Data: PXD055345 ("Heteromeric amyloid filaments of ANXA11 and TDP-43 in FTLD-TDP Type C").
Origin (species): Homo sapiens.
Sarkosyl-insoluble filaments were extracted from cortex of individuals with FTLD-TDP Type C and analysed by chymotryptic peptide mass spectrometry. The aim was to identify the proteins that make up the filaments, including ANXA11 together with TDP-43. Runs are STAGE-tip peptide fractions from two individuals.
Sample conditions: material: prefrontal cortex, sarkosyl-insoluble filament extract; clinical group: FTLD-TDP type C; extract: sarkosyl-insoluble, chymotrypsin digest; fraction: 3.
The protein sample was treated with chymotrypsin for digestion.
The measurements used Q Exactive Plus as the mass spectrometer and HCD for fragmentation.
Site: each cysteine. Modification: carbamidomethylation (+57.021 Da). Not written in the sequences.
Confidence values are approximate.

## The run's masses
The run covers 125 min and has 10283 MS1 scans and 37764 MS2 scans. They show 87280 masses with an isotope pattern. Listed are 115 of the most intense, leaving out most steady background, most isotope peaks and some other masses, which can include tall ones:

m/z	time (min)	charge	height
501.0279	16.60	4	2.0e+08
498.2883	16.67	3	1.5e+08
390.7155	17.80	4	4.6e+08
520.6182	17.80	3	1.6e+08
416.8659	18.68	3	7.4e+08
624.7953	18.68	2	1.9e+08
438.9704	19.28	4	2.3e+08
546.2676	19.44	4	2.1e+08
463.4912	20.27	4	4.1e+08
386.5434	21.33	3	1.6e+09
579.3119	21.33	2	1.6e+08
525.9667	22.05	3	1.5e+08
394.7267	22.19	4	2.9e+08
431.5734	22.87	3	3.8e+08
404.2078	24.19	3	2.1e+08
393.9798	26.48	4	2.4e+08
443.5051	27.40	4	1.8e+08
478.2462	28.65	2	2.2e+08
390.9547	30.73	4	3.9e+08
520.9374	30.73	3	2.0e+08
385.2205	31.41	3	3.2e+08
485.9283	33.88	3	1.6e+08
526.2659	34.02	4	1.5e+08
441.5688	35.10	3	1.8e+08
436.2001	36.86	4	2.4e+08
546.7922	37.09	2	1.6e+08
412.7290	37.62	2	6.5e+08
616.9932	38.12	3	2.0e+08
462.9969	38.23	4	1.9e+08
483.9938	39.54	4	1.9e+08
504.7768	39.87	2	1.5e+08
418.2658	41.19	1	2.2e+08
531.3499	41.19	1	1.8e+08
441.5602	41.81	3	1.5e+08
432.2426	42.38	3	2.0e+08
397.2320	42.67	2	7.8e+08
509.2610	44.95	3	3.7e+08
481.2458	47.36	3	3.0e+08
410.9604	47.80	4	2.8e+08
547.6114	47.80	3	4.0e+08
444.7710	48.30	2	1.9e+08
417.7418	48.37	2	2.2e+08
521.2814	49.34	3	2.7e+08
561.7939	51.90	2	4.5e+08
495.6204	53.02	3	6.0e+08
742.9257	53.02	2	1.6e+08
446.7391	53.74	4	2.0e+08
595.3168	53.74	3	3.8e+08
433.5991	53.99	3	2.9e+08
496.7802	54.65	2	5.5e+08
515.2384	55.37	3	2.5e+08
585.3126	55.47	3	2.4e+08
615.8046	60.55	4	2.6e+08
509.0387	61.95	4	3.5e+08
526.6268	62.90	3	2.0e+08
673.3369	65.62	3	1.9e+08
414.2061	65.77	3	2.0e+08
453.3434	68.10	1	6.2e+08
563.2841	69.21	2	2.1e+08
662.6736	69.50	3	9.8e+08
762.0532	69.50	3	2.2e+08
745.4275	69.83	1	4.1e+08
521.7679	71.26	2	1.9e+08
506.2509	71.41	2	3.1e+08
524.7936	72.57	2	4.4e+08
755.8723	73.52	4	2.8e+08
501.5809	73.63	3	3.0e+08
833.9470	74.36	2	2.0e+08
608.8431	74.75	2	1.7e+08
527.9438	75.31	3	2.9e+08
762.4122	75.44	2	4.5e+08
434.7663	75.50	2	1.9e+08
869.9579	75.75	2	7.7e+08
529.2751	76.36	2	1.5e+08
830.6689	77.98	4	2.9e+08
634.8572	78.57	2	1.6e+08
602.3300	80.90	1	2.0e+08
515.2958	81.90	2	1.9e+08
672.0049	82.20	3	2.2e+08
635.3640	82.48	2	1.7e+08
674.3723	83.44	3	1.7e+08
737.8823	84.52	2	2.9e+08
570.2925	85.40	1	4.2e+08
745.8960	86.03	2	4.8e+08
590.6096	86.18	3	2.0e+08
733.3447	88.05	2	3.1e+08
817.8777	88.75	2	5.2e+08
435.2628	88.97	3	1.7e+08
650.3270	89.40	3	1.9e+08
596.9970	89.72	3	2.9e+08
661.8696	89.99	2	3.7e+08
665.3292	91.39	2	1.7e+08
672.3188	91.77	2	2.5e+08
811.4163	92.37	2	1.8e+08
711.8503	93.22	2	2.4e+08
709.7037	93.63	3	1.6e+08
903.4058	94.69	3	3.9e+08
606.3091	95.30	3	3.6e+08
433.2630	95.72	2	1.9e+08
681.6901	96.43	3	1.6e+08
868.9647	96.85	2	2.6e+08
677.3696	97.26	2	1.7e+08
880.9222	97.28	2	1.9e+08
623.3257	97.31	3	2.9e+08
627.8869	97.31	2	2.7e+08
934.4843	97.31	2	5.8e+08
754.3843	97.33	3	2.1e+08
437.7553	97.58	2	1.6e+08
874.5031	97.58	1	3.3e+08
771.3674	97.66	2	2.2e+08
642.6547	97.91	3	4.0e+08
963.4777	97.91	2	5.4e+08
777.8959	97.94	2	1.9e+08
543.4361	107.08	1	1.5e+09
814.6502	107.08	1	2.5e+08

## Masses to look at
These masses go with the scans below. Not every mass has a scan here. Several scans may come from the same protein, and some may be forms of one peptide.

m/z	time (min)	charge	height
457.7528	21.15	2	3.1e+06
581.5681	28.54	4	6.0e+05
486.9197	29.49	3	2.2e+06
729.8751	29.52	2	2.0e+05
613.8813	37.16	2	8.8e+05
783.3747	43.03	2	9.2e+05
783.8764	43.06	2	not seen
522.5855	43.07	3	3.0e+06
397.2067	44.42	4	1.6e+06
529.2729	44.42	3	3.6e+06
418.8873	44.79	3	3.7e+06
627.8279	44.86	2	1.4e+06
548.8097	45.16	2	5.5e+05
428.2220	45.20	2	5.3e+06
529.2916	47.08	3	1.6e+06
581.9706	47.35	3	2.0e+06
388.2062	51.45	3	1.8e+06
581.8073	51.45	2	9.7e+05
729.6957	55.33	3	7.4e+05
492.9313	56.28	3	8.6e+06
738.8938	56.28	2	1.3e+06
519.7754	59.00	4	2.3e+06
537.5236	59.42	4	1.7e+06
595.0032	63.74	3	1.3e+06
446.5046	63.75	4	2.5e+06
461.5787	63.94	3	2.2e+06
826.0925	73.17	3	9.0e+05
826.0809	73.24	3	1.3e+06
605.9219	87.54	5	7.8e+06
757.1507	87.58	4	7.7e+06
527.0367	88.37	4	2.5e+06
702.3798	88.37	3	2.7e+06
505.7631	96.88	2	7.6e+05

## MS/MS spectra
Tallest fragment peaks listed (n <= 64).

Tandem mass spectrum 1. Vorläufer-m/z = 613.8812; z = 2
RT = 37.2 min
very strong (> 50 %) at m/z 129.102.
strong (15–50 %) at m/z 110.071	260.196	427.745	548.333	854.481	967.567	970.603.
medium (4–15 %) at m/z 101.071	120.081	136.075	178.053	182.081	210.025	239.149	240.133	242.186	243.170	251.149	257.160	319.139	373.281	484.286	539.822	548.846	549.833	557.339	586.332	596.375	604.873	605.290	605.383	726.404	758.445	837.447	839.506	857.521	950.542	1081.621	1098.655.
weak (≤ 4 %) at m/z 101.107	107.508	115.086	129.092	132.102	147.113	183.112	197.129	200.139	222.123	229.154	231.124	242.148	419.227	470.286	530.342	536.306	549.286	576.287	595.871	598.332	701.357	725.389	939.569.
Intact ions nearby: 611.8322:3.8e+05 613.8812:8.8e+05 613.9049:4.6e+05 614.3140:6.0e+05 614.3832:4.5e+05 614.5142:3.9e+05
Marked peaks: no assignments
Shortlist: no reliable match

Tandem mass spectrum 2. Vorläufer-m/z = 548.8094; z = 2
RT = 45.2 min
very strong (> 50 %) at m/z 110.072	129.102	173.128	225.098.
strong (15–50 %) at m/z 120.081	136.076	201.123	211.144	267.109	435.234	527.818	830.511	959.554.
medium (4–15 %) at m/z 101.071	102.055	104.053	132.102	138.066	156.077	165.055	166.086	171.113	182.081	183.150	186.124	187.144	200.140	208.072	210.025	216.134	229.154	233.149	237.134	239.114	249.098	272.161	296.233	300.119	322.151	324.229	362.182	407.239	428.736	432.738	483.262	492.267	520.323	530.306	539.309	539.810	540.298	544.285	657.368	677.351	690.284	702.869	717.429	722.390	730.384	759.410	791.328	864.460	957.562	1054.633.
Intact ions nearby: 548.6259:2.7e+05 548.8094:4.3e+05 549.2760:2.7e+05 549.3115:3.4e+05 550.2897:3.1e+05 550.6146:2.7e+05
Marked peaks: y1 132.10; y2 233.15; y7 717.43; y8 830.51; y9 959.55; b2 267.11; b8^2+ 432.74; b9^2+ 483.26; b2-H2O 249.10; b3-H2O 362.18; a2 239.11; precursor-NH3^2+ 540.30; internal-SIA 272.16; E immonium 102.06; H immonium 110.07
Shortlist:
#1 HEIGRSIATL [probable, 90%]
#2 HELGRSIATL [unlikely, 10%]
From: Sodium-driven chloride bicarbonate exchanger (SLC4A10, Q6U841) (or a close relative)

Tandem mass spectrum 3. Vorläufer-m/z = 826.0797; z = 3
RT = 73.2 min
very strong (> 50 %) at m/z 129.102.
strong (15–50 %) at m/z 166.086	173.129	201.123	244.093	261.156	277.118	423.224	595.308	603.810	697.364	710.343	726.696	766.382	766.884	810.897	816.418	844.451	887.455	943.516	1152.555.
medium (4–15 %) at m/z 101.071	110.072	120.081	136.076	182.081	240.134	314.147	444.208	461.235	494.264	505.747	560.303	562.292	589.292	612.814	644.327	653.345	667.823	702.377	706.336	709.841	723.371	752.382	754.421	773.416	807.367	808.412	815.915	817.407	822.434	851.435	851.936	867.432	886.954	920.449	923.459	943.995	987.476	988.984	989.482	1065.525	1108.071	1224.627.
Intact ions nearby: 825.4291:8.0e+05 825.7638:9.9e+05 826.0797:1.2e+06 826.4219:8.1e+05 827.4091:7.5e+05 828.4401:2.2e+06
Marked peaks: y1 166.09; y3 423.22; y4 494.26; y5 595.31; y6 723.37; y7 822.43; y9 1065.53; y10 1152.56; b8 923.46; b9^2+ 505.75; b10^2+ 562.29; b11 1224.63; b11^2+ 612.81; y2-H2O 277.12; y6-NH3 706.34; y12-H2O^2+ 667.82; b11-H2O^2+ 603.81; b12-H2O^2+ 653.35; b13-NH3^2+ 697.36; internal-IQDS 444.21; Q immonium 101.07; H immonium 110.07; F immonium 120.08
Shortlist:
#1 VSHKDIQDSLTVSNEVQTAKEF picked at isotope +1 [probable, 85%]
From: F-actin-capping protein subunit alpha-2 (CAPZA2, P47755)

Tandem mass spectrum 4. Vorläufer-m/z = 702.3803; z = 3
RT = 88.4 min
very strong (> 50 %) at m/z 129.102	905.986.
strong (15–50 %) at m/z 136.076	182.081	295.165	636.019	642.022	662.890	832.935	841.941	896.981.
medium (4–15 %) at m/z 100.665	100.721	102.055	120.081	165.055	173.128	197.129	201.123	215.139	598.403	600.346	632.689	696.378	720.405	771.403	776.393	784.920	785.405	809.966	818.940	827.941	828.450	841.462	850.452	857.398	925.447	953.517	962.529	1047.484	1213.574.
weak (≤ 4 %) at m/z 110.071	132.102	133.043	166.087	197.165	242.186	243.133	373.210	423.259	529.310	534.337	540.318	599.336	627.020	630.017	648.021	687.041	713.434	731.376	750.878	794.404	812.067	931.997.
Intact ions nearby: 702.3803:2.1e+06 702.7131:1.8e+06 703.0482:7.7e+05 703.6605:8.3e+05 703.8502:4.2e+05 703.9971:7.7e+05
Marked peaks: y1 182.08; y2 295.17; y3 423.26; y13^2+ 809.97; y15^2+ 932.00; b2 243.13; b7 857.40; b10 1213.57; b13^2+ 785.41; b14^2+ 841.94; b15^2+ 905.99; b16^2+ 962.53; b13-H2O^2+ 776.39; b14-H2O^2+ 832.94; b15-H2O^2+ 896.98; b16-H2O^2+ 953.52; a1 102.06; a2 215.14; precursor-H2O^3+ 696.38; internal-SI-CO 173.13; internal-SI 201.12; internal-IK 242.19; Y immonium 136.08
Shortlist:
#1 ELEDVRDIQDRSIIKIY [confident, 99%]
From: SRC kinase signaling inhibitor 1 (SRCIN1, Q9C0H9)

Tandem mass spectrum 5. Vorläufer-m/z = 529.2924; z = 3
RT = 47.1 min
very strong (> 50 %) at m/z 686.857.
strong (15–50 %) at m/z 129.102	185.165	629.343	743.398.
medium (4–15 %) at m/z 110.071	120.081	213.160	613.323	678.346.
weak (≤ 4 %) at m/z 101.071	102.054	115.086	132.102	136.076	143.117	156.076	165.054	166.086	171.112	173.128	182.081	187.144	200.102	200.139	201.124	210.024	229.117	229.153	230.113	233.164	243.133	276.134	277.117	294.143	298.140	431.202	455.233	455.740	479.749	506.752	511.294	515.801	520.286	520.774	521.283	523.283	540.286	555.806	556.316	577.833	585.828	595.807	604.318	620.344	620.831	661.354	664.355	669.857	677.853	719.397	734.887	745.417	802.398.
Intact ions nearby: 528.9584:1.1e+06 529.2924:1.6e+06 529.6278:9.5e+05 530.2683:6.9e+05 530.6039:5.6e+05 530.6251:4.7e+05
Marked peaks: y1 166.09; y2 294.14; y3 431.20; y6 802.40; y7^2+ 479.75; y9^2+ 585.83; y10^2+ 629.34; y11^2+ 686.86; y12^2+ 743.40; b2 213.16; b10^2+ 577.83; y2-H2O 276.13; y2-NH3 277.12; y8-NH3^2+ 520.77; y10-H2O^2+ 620.34; y10-NH3^2+ 620.83; y11-H2O^2+ 677.85; y11-NH3^2+ 678.35; y12-NH3^2+ 734.89; a2 185.17; precursor-NH3^3+ 523.28; internal-SI-CO 173.13; internal-SI 201.12; internal-ID 229.12; Q immonium 101.07; H immonium 110.07; F immonium 120.08
Shortlist:
#1 VIDSIVRQSRHQF picked at isotope +1 [confident, 99%]
From: SR-related and CTD-associated factor 4 (SCAF4, O95104) (or a close relative)

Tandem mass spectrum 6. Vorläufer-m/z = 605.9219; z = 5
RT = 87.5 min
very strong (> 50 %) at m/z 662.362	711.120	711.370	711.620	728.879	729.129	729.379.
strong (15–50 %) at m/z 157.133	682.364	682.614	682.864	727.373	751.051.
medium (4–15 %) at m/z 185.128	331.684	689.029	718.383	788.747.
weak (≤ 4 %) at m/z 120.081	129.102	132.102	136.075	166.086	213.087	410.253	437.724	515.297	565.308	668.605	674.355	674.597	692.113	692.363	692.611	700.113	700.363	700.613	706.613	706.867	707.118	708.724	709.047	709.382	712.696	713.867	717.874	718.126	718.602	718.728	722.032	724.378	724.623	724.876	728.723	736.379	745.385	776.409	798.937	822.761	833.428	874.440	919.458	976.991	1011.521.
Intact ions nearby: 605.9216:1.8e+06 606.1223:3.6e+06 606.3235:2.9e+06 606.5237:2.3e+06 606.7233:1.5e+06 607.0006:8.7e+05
Marked peaks: y1 166.09; y5 565.31; y6 662.36; y6^2+ 331.68; y8 874.44; y8^2+ 437.72; y21^3+ 776.41; b2 185.13; b22^3+ 788.75; y18-NH3^2+ 976.99; b19-NH3^2+ 1011.52; a2 157.13; internal-PGVR 410.25; F immonium 120.08
Shortlist:
#1 LADGSVRFPITTPRPRCGGLPDPGVRSF [probable, 90%]
From: Hyaluronan and proteoglycan link protein 2 (HAPLN2, Q9GZV7)

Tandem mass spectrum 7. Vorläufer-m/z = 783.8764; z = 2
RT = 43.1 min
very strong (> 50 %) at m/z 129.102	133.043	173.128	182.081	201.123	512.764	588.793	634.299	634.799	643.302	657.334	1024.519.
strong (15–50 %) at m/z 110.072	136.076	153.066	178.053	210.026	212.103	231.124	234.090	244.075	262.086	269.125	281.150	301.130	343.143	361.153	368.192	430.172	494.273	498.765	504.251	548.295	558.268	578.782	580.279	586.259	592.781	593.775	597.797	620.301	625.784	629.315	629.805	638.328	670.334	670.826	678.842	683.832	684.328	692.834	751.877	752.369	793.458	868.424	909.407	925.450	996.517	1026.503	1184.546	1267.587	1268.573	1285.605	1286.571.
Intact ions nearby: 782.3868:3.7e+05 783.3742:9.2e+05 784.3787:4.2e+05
Marked peaks: y1 182.08; y2 281.15; y8 909.41; b4 494.27; b5 657.33; b7 868.42; b8 925.45; b9 1024.52; b9^2+ 512.76; b10 1184.55; b10^2+ 592.78; b11 1285.61; b11^2+ 643.30; b12^2+ 692.83; b9-NH3^2+ 504.25; b11-H2O 1267.59; b11-NH3 1268.57; b11-H2O^2+ 634.30; b11-NH3^2+ 634.80; b12-H2O^2+ 683.83; b12-NH3^2+ 684.33; internal-TV-CO 173.13; internal-TV 201.12; internal-PN 212.10; internal-CT-CO 234.09; internal-CT-H2O 244.08; internal-CT 262.09; internal-PNG 269.13; internal-HY 301.13; internal-VCT-H2O 343.14; internal-VCT 361.15; internal-PNGV 368.19; internal-EHY 430.17; internal-KEHY 558.27; H immonium 110.07; C(cam) immonium 133.04; Y immonium 136.08
Shortlist:
#1 VKEHYPNGVCTVY picked at isotope +1 [confident, 98%]
From: F-actin-capping protein subunit alpha-2 (CAPZA2, P47755)

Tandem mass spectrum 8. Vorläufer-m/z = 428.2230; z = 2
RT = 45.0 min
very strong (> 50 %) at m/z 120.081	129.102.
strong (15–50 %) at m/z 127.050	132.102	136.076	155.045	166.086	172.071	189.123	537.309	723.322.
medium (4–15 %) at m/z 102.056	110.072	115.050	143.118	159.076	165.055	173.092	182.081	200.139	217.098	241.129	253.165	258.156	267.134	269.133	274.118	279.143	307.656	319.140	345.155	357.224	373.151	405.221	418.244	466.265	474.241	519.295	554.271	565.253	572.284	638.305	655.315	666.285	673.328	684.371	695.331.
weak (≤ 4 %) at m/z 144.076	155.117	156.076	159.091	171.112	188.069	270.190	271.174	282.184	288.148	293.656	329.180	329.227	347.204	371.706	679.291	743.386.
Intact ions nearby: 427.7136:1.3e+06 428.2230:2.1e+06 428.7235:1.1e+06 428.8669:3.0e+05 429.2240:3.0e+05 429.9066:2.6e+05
Marked peaks: y1 166.09; y2 267.13; y4 466.27; y6 684.37; b2 172.07; b3 319.14; y5-H2O 519.30; b2-NH3 155.05; b4-NH3 373.15; b6-NH3 572.28; b7-NH3 673.33; a2 144.08; internal-AKA 271.17; internal-FAKA 418.24; F immonium 120.08
Shortlist:
#1 GNFAKATF [confident, 98%]
From: Small ribosomal subunit protein uS5 (RPS2, P15880)

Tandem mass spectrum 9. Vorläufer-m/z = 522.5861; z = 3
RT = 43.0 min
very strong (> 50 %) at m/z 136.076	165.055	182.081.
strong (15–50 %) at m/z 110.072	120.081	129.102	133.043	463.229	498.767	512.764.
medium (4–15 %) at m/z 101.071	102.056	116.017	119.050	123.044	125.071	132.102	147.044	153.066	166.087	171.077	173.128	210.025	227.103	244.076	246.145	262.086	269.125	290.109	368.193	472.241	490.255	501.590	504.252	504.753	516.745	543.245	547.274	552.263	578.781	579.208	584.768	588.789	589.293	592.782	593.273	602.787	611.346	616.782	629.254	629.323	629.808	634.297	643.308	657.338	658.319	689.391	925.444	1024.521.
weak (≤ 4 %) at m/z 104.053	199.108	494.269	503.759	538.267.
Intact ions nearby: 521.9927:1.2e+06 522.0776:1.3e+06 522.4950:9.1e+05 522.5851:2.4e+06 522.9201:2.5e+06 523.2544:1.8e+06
Marked peaks: y1 182.08; b4 494.27; b5 657.34; b8 925.44; b8^2+ 463.23; b9 1024.52; b9^2+ 512.76; b10^2+ 592.78; b11^2+ 643.31; b9-H2O^2+ 503.76; b9-NH3^2+ 504.25; b11-H2O^2+ 634.30; internal-CT-H2O 244.08; internal-CT 262.09; internal-PNG 269.13; internal-PNGV 368.19; E immonium 102.06; H immonium 110.07; C(cam) immonium 133.04; Y immonium 136.08; b9-NH3^2+ 13C 504.75
Shortlist:
#1 VKEHYPNGVCTVY [confident, 98%]
From: F-actin-capping protein subunit alpha-2 (CAPZA2, P47755)

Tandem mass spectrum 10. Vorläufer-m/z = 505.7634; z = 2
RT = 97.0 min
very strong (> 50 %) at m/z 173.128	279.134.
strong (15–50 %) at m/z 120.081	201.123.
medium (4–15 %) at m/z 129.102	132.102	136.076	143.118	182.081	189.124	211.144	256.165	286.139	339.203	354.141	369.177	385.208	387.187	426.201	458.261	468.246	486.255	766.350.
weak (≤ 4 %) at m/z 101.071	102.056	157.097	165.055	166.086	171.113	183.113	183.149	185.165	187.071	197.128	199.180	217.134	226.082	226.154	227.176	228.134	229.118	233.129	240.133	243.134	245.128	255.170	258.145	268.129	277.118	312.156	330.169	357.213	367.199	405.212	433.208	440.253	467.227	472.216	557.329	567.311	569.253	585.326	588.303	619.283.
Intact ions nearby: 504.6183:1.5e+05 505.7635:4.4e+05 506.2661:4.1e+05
Marked peaks: y1 182.08; y2 279.13; y3 426.20; b2 201.12; b3 330.17; b4 387.19; b5 486.26; b6 585.33; b2-H2O 183.11; b3-H2O 312.16; b4-H2O 369.18; b5-H2O 468.25; b6-H2O 567.31; a2 173.13; a5 458.26; a6 557.33; internal-GV-CO 129.10; internal-GV 157.10; internal-EG 187.07; internal-FP-CO 217.13; internal-LE 243.13; internal-FP 245.13; internal-GVV 256.17; internal-EGV-H2O 268.13; internal-EGV 286.14; internal-EGVV 385.21; E immonium 102.06; F immonium 120.08; Y immonium 136.08
Shortlist:
#1 SLEGVVFPY [confident, 99%]
From: Hyaluronan and proteoglycan link protein 2 (HAPLN2, Q9GZV7)

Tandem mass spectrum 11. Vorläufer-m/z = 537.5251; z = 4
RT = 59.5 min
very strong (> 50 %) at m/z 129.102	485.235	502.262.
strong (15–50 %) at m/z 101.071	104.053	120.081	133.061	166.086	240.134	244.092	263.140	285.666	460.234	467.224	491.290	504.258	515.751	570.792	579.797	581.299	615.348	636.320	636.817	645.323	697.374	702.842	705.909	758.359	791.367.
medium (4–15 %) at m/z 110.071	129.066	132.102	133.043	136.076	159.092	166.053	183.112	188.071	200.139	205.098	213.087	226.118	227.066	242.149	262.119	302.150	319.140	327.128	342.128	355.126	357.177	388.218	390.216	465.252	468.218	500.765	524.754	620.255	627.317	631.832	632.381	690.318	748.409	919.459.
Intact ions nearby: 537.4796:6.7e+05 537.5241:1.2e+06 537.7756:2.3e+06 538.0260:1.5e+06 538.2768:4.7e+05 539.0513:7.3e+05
Marked peaks: y1 205.10; y2 262.12; y3 390.22; y4 504.26; y6 690.32; y7 791.37; y8 919.46; y8^2+ 460.23; y9^2+ 524.75; y10^2+ 581.30; y11^2+ 645.32; y12^2+ 702.84; b2 200.14; b4 388.22; b5 502.26; b6 615.35; y9-H2O^2+ 515.75; y11-H2O^2+ 636.32; y11-NH3^2+ 636.82; y13-NH3^2+ 758.36; b2-NH3 183.11; b5-NH3 485.24; internal-LQ 242.15; internal-QD 244.09; internal-LQD 357.18; Q immonium 101.07; W immonium 159.09
Shortlist:
#1 KASTNLQDQLEKTGENKGW [confident, 99%]
From: Double-stranded RNA-binding protein Staufen homolog 2 (STAU2, Q9NUL3)

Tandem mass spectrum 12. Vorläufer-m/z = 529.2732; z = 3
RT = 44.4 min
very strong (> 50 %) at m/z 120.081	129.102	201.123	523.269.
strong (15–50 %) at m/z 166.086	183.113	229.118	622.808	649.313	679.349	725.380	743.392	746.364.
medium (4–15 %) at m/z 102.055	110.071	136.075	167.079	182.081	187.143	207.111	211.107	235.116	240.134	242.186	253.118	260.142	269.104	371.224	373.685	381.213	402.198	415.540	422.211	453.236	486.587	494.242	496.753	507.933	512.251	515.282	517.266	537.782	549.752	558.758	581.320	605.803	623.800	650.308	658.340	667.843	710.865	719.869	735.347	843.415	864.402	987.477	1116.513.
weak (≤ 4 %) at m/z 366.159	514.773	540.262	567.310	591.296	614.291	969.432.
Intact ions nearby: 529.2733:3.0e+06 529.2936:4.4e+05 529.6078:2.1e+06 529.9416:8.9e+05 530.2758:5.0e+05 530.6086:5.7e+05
Marked peaks: y1 166.09; y2 253.12; y3 381.21; y4 512.25; y5 649.31; y6 746.36; y6^2+ 373.69; y7 843.42; y7^2+ 422.21; y9 987.48; y9^2+ 494.24; y10 1116.51; y10^2+ 558.76; y11^2+ 622.81; y11^3+ 415.54; y12^2+ 679.35; y12^3+ 453.24; b2 229.12; b7 743.39; b10^2+ 537.78; b13^2+ 710.87; y10-H2O^2+ 549.75; y11-NH3^2+ 614.29; b2-H2O 211.11; b7-H2O 725.38; b12-H2O^2+ 658.34; a1 102.06; a2 201.12; precursor-H2O^3+ 523.27; internal-PH 235.12; internal-IK 242.19; internal-MK 260.14; internal-HM 269.10; internal-PHM 366.16; internal-KESG 402.20; H immonium 110.07; F immonium 120.08
Shortlist:
#1 EVIKESGPPHMKSF [confident, 99%]
From: Double-stranded RNA-binding protein Staufen homolog 2 (STAU2, Q9NUL3)

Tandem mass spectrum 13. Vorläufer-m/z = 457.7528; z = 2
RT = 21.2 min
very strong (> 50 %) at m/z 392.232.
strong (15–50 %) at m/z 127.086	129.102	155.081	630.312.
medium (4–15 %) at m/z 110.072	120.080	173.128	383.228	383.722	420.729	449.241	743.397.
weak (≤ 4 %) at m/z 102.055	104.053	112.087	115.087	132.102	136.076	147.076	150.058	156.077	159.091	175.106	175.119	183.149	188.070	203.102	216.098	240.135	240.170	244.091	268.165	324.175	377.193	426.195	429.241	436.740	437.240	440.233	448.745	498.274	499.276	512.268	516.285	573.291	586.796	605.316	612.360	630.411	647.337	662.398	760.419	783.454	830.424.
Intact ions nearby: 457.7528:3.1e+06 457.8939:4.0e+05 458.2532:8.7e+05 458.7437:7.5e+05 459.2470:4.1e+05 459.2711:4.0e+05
Marked peaks: y1 150.06; y3 377.19; y6 647.34; y6^2+ 324.18; y7 760.42; y8^2+ 429.24; b2 155.08; b3 268.17; b8^2+ 383.23; y5-NH3 573.29; y6-NH3 630.31; y7-NH3 743.40; y8-NH3^2+ 420.73; a2 127.09; a3 240.17; precursor-H2O^2+ 448.75; precursor-NH3^2+ 449.24; M immonium 104.05; R-NH3 immonium 112.09
Shortlist:
#1 GPLGGRARM [confident, 99%]
From: Hyaluronan and proteoglycan link protein 2 (HAPLN2, Q9GZV7)

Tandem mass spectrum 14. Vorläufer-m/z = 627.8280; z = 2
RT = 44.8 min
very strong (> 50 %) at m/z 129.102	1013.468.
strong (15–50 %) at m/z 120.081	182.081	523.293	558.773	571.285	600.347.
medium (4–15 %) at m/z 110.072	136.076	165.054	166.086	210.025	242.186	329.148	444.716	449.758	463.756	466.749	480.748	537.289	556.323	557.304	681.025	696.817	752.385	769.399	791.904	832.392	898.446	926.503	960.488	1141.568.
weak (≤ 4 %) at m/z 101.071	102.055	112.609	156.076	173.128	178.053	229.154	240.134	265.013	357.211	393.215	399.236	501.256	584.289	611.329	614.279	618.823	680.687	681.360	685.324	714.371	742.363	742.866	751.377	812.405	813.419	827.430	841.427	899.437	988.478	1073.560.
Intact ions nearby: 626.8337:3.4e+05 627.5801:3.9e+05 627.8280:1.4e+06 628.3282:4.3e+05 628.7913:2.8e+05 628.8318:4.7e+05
Marked peaks: y1 182.08; y2 329.15; y6 769.40; y7 898.45; y8 1013.47; y9 1141.57; y9^2+ 571.29; b2 242.19; b3 357.21; b7 827.43; b8 926.50; b8^2+ 463.76; b9^2+ 537.29; precursor-H2O^2+ 618.82; E immonium 102.06; F immonium 120.08; Y immonium 136.08
Shortlist:
#1 IKDEARNVFY [confident, 99%]
From: SRC kinase signaling inhibitor 1 (SRCIN1, Q9C0H9)

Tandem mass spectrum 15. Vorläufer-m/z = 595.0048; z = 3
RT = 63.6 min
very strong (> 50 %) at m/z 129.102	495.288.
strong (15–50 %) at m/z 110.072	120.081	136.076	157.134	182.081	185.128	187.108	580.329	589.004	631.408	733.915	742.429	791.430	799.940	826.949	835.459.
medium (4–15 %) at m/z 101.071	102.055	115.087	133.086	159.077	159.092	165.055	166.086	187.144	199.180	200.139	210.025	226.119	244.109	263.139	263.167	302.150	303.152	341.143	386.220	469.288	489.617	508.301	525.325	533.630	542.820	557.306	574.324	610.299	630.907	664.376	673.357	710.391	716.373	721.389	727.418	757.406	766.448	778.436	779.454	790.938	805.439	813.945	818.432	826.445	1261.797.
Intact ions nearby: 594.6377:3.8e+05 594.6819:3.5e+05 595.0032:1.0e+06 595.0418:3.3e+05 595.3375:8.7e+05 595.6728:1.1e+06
Marked peaks: y4 525.33; y4^2+ 263.17; y6 727.42; y8^2+ 469.29; y9^2+ 542.82; y13^2+ 742.43; y13^3+ 495.29; y14^2+ 799.94; y14^3+ 533.63; y15^2+ 835.46; y15^3+ 557.31; b2 185.13; y4-NH3 508.30; y6-NH3 710.39; y13-NH3^2+ 733.92; y14-H2O^2+ 790.94; y14-NH3^2+ 791.43; y15-H2O^2+ 826.45; y15-NH3^2+ 826.95; a2 157.13; precursor-H2O^3+ 589.00; F immonium 120.08
Shortlist:
#1 LADGSVRFPITTPRPR [probable, 90%]
From: Hyaluronan and proteoglycan link protein 2 (HAPLN2, Q9GZV7)

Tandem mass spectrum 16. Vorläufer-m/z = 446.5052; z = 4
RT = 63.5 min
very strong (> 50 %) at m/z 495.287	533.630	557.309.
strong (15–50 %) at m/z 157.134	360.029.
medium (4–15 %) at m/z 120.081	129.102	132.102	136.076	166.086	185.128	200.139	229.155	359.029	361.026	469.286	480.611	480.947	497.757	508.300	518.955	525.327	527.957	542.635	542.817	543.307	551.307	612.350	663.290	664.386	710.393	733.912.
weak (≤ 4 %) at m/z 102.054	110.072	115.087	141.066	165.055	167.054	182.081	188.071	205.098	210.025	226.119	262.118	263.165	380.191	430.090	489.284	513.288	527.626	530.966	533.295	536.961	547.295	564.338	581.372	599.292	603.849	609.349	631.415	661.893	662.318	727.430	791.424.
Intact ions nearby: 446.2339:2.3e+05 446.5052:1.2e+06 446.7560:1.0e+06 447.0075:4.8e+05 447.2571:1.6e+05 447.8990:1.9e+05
Same neutral mass as scan 15, in a different charge state and at about the same time. The peaks in common include that scan's y4, y4^2+, y6, y8^2+, y9^2+, y13^3+, y14^3+ and y15^3+.
Marked peaks: y4 525.33; y4^2+ 263.17; y6 727.43; y8^2+ 469.29; y9^2+ 542.82; y13^3+ 495.29; y14^3+ 533.63; y15^3+ 557.31; b2 185.13; b15^3+ 536.96; y4-NH3 508.30; y5-NH3 609.35; y6-NH3 710.39; y10-NH3^2+ 612.35; y11-NH3^2+ 661.89; y13-NH3^2+ 733.91; y14-NH3^2+ 791.42; a2 157.13; F immonium 120.08
Shortlist:
#1 LADGSVRFPITTPRPR [confident, 99%]
From: Hyaluronan and proteoglycan link protein 2 (HAPLN2, Q9GZV7)

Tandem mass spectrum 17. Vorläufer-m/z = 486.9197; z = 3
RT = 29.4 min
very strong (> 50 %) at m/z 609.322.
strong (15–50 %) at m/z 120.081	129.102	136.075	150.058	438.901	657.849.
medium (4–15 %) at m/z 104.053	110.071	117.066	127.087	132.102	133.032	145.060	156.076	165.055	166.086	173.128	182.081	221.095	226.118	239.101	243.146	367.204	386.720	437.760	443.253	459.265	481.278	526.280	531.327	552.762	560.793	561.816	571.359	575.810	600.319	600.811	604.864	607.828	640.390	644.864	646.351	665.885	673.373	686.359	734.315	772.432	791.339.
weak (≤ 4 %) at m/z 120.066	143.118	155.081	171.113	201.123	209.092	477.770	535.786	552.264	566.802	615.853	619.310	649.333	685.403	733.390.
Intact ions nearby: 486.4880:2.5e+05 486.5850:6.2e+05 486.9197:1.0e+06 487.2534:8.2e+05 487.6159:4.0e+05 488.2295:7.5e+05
Marked peaks: y1 166.09; y6 733.39; y6^2+ 367.20; y10^2+ 560.79; y11^2+ 609.32; y12^2+ 657.85; y12^3+ 438.90; y13^2+ 686.36; b2 145.06; y11-H2O^2+ 600.32; y11-NH3^2+ 600.81; y12-NH3^2+ 649.33; a2 117.07; F immonium 120.08
Shortlist:
#1 SGPPSRGSPVRQSF [probable, 90%]
From: SRC kinase signaling inhibitor 1 (SRCIN1, Q9C0H9)

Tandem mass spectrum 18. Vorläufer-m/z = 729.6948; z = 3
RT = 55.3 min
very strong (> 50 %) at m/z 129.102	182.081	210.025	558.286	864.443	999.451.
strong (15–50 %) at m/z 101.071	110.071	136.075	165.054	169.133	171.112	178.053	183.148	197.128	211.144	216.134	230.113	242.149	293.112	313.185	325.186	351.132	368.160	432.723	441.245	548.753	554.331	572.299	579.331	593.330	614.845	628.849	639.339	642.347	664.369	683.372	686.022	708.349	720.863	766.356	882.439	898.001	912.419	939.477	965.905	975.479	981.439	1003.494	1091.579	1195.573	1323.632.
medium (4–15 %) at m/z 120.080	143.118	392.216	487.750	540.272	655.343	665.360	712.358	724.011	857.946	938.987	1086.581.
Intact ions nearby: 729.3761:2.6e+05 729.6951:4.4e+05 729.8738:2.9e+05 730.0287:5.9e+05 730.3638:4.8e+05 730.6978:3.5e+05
Marked peaks: y1 182.08; y7 864.44; y7^2+ 432.72; y9 1091.58; b6 558.29; b7 655.34; b9 912.42; b10 999.45; b11^2+ 548.75; b12 1195.57; b13 1323.63; b17^2+ 882.44; b18^2+ 938.99; b19^2+ 1003.49; y2-H2O 293.11; y8-NH3 975.48; y8-H2O^2+ 487.75; b6-H2O 540.27; b10-H2O 981.44; precursor-NH3^3+ 724.01; internal-PSK 313.19; internal-PVQ 325.19; internal-QPSK 441.25; internal-PSKQL 554.33; internal-PSKQLE 683.37; Q immonium 101.07; Y immonium 136.08
Shortlist:
#1 KGSSPTPPCSPVQPSKQLEY [confident, 99%]
From: Double-stranded RNA-binding protein Staufen homolog 2 (STAU2, Q9NUL3)

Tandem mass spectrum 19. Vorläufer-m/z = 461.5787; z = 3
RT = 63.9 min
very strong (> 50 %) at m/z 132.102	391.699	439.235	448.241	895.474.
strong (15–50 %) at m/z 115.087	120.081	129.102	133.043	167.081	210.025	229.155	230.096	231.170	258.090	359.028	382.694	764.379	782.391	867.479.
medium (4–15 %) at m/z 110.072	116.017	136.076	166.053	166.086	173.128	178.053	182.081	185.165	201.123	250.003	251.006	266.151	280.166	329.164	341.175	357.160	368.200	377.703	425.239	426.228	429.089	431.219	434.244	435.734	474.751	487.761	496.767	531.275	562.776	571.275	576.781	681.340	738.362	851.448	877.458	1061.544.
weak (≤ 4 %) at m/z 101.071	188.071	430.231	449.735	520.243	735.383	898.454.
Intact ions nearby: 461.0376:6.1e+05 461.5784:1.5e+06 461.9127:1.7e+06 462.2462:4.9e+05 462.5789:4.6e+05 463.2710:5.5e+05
Marked peaks: y1 132.10; y2 231.17; b7 681.34; b7^2+ 341.18; b8 782.39; b8^2+ 391.70; b9 895.47; b9^2+ 448.24; b10^2+ 496.77; b11^2+ 576.78; b8-H2O 764.38; b8-H2O^2+ 382.69; b9-H2O 877.46; b9-H2O^2+ 439.24; b10-H2O^2+ 487.76; a9 867.48; internal-PC-CO 230.10; internal-PC 258.09; internal-PCV 357.16; H immonium 110.07; C(cam) immonium 133.04
Shortlist:
#1 SHRGATATLPCVL [confident, 99%]
From: Hyaluronan and proteoglycan link protein 2 (HAPLN2, Q9GZV7)

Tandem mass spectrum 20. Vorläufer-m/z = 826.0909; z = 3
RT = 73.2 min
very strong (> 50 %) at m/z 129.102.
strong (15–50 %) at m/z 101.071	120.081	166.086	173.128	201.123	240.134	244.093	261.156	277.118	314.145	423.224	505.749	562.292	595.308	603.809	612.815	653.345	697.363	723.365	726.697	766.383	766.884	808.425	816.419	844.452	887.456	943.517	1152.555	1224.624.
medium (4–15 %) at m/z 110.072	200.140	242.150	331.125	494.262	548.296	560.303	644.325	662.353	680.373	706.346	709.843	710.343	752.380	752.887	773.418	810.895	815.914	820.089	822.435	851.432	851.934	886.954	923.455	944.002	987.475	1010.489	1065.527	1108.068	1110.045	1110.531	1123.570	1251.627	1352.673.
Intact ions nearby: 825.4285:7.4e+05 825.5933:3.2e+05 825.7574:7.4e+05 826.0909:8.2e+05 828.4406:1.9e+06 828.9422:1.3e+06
Marked peaks: y1 166.09; y3 423.22; y4 494.26; y5 595.31; y6 723.37; y7 822.44; y9 1065.53; y10 1152.56; y11 1251.63; y12 1352.67; b6 680.37; b7 808.43; b8 923.46; b9 1010.49; b9^2+ 505.75; b10 1123.57; b10^2+ 562.29; b11 1224.62; b11^2+ 612.82; b12^2+ 662.35; y2-H2O 277.12; y6-NH3 706.35; b11-H2O^2+ 603.81; b12-H2O^2+ 653.35; internal-SL-CO 173.13; internal-AK 200.14; internal-SL 201.12; internal-IQ 242.15; internal-QD 244.09; internal-QDS 331.13; Q immonium 101.07; H immonium 110.07; F immonium 120.08
Shortlist:
#1 VSHKDIQDSLTVSNEVQTAKEF picked at isotope +1 [probable, 90%]
From: F-actin-capping protein subunit alpha-2 (CAPZA2, P47755)

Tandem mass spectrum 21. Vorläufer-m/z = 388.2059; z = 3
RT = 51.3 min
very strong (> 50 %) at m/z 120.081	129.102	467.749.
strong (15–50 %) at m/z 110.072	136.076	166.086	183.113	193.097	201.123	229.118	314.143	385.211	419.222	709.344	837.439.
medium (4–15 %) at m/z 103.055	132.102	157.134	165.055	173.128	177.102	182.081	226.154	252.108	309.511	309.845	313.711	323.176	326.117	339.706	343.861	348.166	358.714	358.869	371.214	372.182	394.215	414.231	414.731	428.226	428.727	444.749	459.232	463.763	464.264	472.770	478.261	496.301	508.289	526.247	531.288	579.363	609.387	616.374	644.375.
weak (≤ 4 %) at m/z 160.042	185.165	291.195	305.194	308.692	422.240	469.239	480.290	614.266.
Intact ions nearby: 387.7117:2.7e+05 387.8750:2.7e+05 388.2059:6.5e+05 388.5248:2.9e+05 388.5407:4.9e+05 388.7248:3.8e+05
Marked peaks: y1 166.09; y2 326.12; y5 709.34; y6 837.44; y6^2+ 419.22; y7^2+ 467.75; b2 229.12; y7-NH3^2+ 459.23; a2 201.12; internal-PK 226.15; internal-PKNR 496.30; internal-PKNRI 609.39; F immonium 120.08
Shortlist:
#1 LDPKNRICF [confident, 99%]
From: F-actin-capping protein subunit alpha-2 (CAPZA2, P47755)

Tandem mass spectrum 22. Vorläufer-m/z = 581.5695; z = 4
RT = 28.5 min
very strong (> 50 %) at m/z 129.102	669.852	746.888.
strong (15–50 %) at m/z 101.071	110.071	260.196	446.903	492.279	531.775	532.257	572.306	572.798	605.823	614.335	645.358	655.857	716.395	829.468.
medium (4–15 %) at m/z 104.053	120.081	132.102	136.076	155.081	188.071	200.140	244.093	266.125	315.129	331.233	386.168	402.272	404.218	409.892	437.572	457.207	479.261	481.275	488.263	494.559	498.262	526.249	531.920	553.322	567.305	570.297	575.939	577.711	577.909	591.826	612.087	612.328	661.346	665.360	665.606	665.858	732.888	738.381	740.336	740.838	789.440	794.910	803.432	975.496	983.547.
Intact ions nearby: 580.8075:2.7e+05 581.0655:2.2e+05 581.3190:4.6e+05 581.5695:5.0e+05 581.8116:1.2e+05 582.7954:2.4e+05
Marked peaks: y1 132.10; y2 260.20; y3 331.23; y4 402.27; y6 645.36; y7 716.40; y8 829.47; y10 983.55; y10^2+ 492.28; y12^2+ 591.83; b10^2+ 570.30; b11^2+ 605.82; b11^3+ 404.22; b12^2+ 669.85; b12^3+ 446.90; b13^3+ 479.26; b14^2+ 746.89; b14^3+ 498.26; b15^2+ 803.43; b12-NH3^2+ 661.35; b14-NH3^2+ 738.38; b15-NH3^2+ 794.91; internal-PG 155.08; internal-AK 200.14; internal-DQ 244.09; internal-ADQ 315.13; internal-ADQA 386.17; Q immonium 101.07; H immonium 110.07
Shortlist:
#1 KTRSSRHTQGAQPGLADQAAKL picked at isotope +2 [confident, 99%]
From: SRC kinase signaling inhibitor 1 (SRCIN1, Q9C0H9)

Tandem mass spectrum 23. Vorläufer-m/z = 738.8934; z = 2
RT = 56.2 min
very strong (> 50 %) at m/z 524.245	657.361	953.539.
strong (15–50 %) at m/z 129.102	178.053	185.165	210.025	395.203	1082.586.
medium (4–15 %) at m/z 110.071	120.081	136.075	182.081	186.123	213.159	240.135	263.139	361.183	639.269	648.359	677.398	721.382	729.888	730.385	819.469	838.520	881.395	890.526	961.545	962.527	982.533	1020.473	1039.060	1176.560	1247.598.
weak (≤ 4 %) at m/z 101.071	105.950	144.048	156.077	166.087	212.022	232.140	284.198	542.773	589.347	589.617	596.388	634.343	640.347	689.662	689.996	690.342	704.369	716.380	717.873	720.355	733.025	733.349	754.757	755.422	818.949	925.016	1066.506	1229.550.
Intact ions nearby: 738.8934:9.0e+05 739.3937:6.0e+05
Marked peaks: y1 182.08; y3 395.20; y4 524.25; y5 639.27; y7 881.40; b2 213.16; b3 284.20; b6 596.39; b8 838.52; b9 953.54; b10 1082.59; b12^2+ 648.36; y8-NH3 1020.47; y10-NH3 1176.56; y11-NH3 1247.60; a2 185.17; precursor-H2O^2+ 729.89; precursor-NH3^2+ 730.39; Y immonium 136.08
Shortlist:
#1 VIAGVRLEDEGRY [confident, 99%]
From: Hyaluronan and proteoglycan link protein 2 (HAPLN2, Q9GZV7)

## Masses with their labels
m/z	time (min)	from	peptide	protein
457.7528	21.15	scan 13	GPLGGRARM	HAPLN2
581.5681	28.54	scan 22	KTRSSRHTQGAQPGLADQAAKL picked at isotope +2	SRCIN1
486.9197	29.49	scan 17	SGPPSRGSPVRQSF	SRCIN1
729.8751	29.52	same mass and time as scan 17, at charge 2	SGPPSRGSPVRQSF	SRCIN1
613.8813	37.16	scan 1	no label	-
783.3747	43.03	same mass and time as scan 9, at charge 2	VKEHYPNGVCTVY	CAPZA2
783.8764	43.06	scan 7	VKEHYPNGVCTVY picked at isotope +1	CAPZA2
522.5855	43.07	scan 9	VKEHYPNGVCTVY	CAPZA2
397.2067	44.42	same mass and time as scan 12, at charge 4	EVIKESGPPHMKSF	STAU2
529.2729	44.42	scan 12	EVIKESGPPHMKSF	STAU2
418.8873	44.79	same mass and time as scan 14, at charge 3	IKDEARNVFY	SRCIN1
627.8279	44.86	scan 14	IKDEARNVFY	SRCIN1
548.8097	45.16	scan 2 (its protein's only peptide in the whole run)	HEIGRSIATL	SLC4A10 (or a close relative) (rests on one peptide)
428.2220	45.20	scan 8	GNFAKATF	RPS2
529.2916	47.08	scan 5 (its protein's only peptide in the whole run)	VIDSIVRQSRHQF picked at isotope +1	SCAF4 (or a close relative) (rests on one peptide)
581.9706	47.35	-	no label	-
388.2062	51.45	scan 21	LDPKNRICF	CAPZA2
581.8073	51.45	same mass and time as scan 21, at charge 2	LDPKNRICF	CAPZA2
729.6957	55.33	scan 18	KGSSPTPPCSPVQPSKQLEY	STAU2
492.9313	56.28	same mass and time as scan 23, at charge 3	VIAGVRLEDEGRY	HAPLN2
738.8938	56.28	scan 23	VIAGVRLEDEGRY	HAPLN2
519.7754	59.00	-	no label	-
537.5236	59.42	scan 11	KASTNLQDQLEKTGENKGW	STAU2
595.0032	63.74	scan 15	LADGSVRFPITTPRPR	HAPLN2
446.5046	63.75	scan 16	LADGSVRFPITTPRPR	HAPLN2
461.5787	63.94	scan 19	SHRGATATLPCVL	HAPLN2
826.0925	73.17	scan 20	VSHKDIQDSLTVSNEVQTAKEF picked at isotope +1	CAPZA2
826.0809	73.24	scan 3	VSHKDIQDSLTVSNEVQTAKEF picked at isotope +1	CAPZA2
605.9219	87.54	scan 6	LADGSVRFPITTPRPRCGGLPDPGVRSF	HAPLN2
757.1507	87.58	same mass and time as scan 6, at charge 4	LADGSVRFPITTPRPRCGGLPDPGVRSF	HAPLN2
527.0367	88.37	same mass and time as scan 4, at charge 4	ELEDVRDIQDRSIIKIY	SRCIN1
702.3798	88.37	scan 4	ELEDVRDIQDRSIIKIY	SRCIN1
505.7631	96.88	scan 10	SLEGVVFPY	HAPLN2

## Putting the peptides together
- Scans 3, 7, 9, 20 and 21: 3 peptides of F-actin-capping protein subunit alpha-2 (CAPZA2, P47755). These scans cover residues 88-96, 132-144 and 207-228 of its 286 residues.
- Scans 4, 14, 17 and 22: 4 peptides of SRC kinase signaling inhibitor 1 (SRCIN1, Q9C0H9). These scans cover residues 115-136, 232-258 and 496-509 of its 1183 residues.
- Scans 6, 10, 13, 15, 16, 19 and 23: 6 peptides of Hyaluronan and proteoglycan link protein 2 (HAPLN2, Q9GZV7). These scans cover residues 47-59, 95-103, 114-126, 144-152 and 295-322 of its 340 residues.
- Scans 11, 12 and 18: 3 peptides of Double-stranded RNA-binding protein Staufen homolog 2 (STAU2, Q9NUL3). These scans cover residues 226-239, 376-394 and 483-502 of its 570 residues.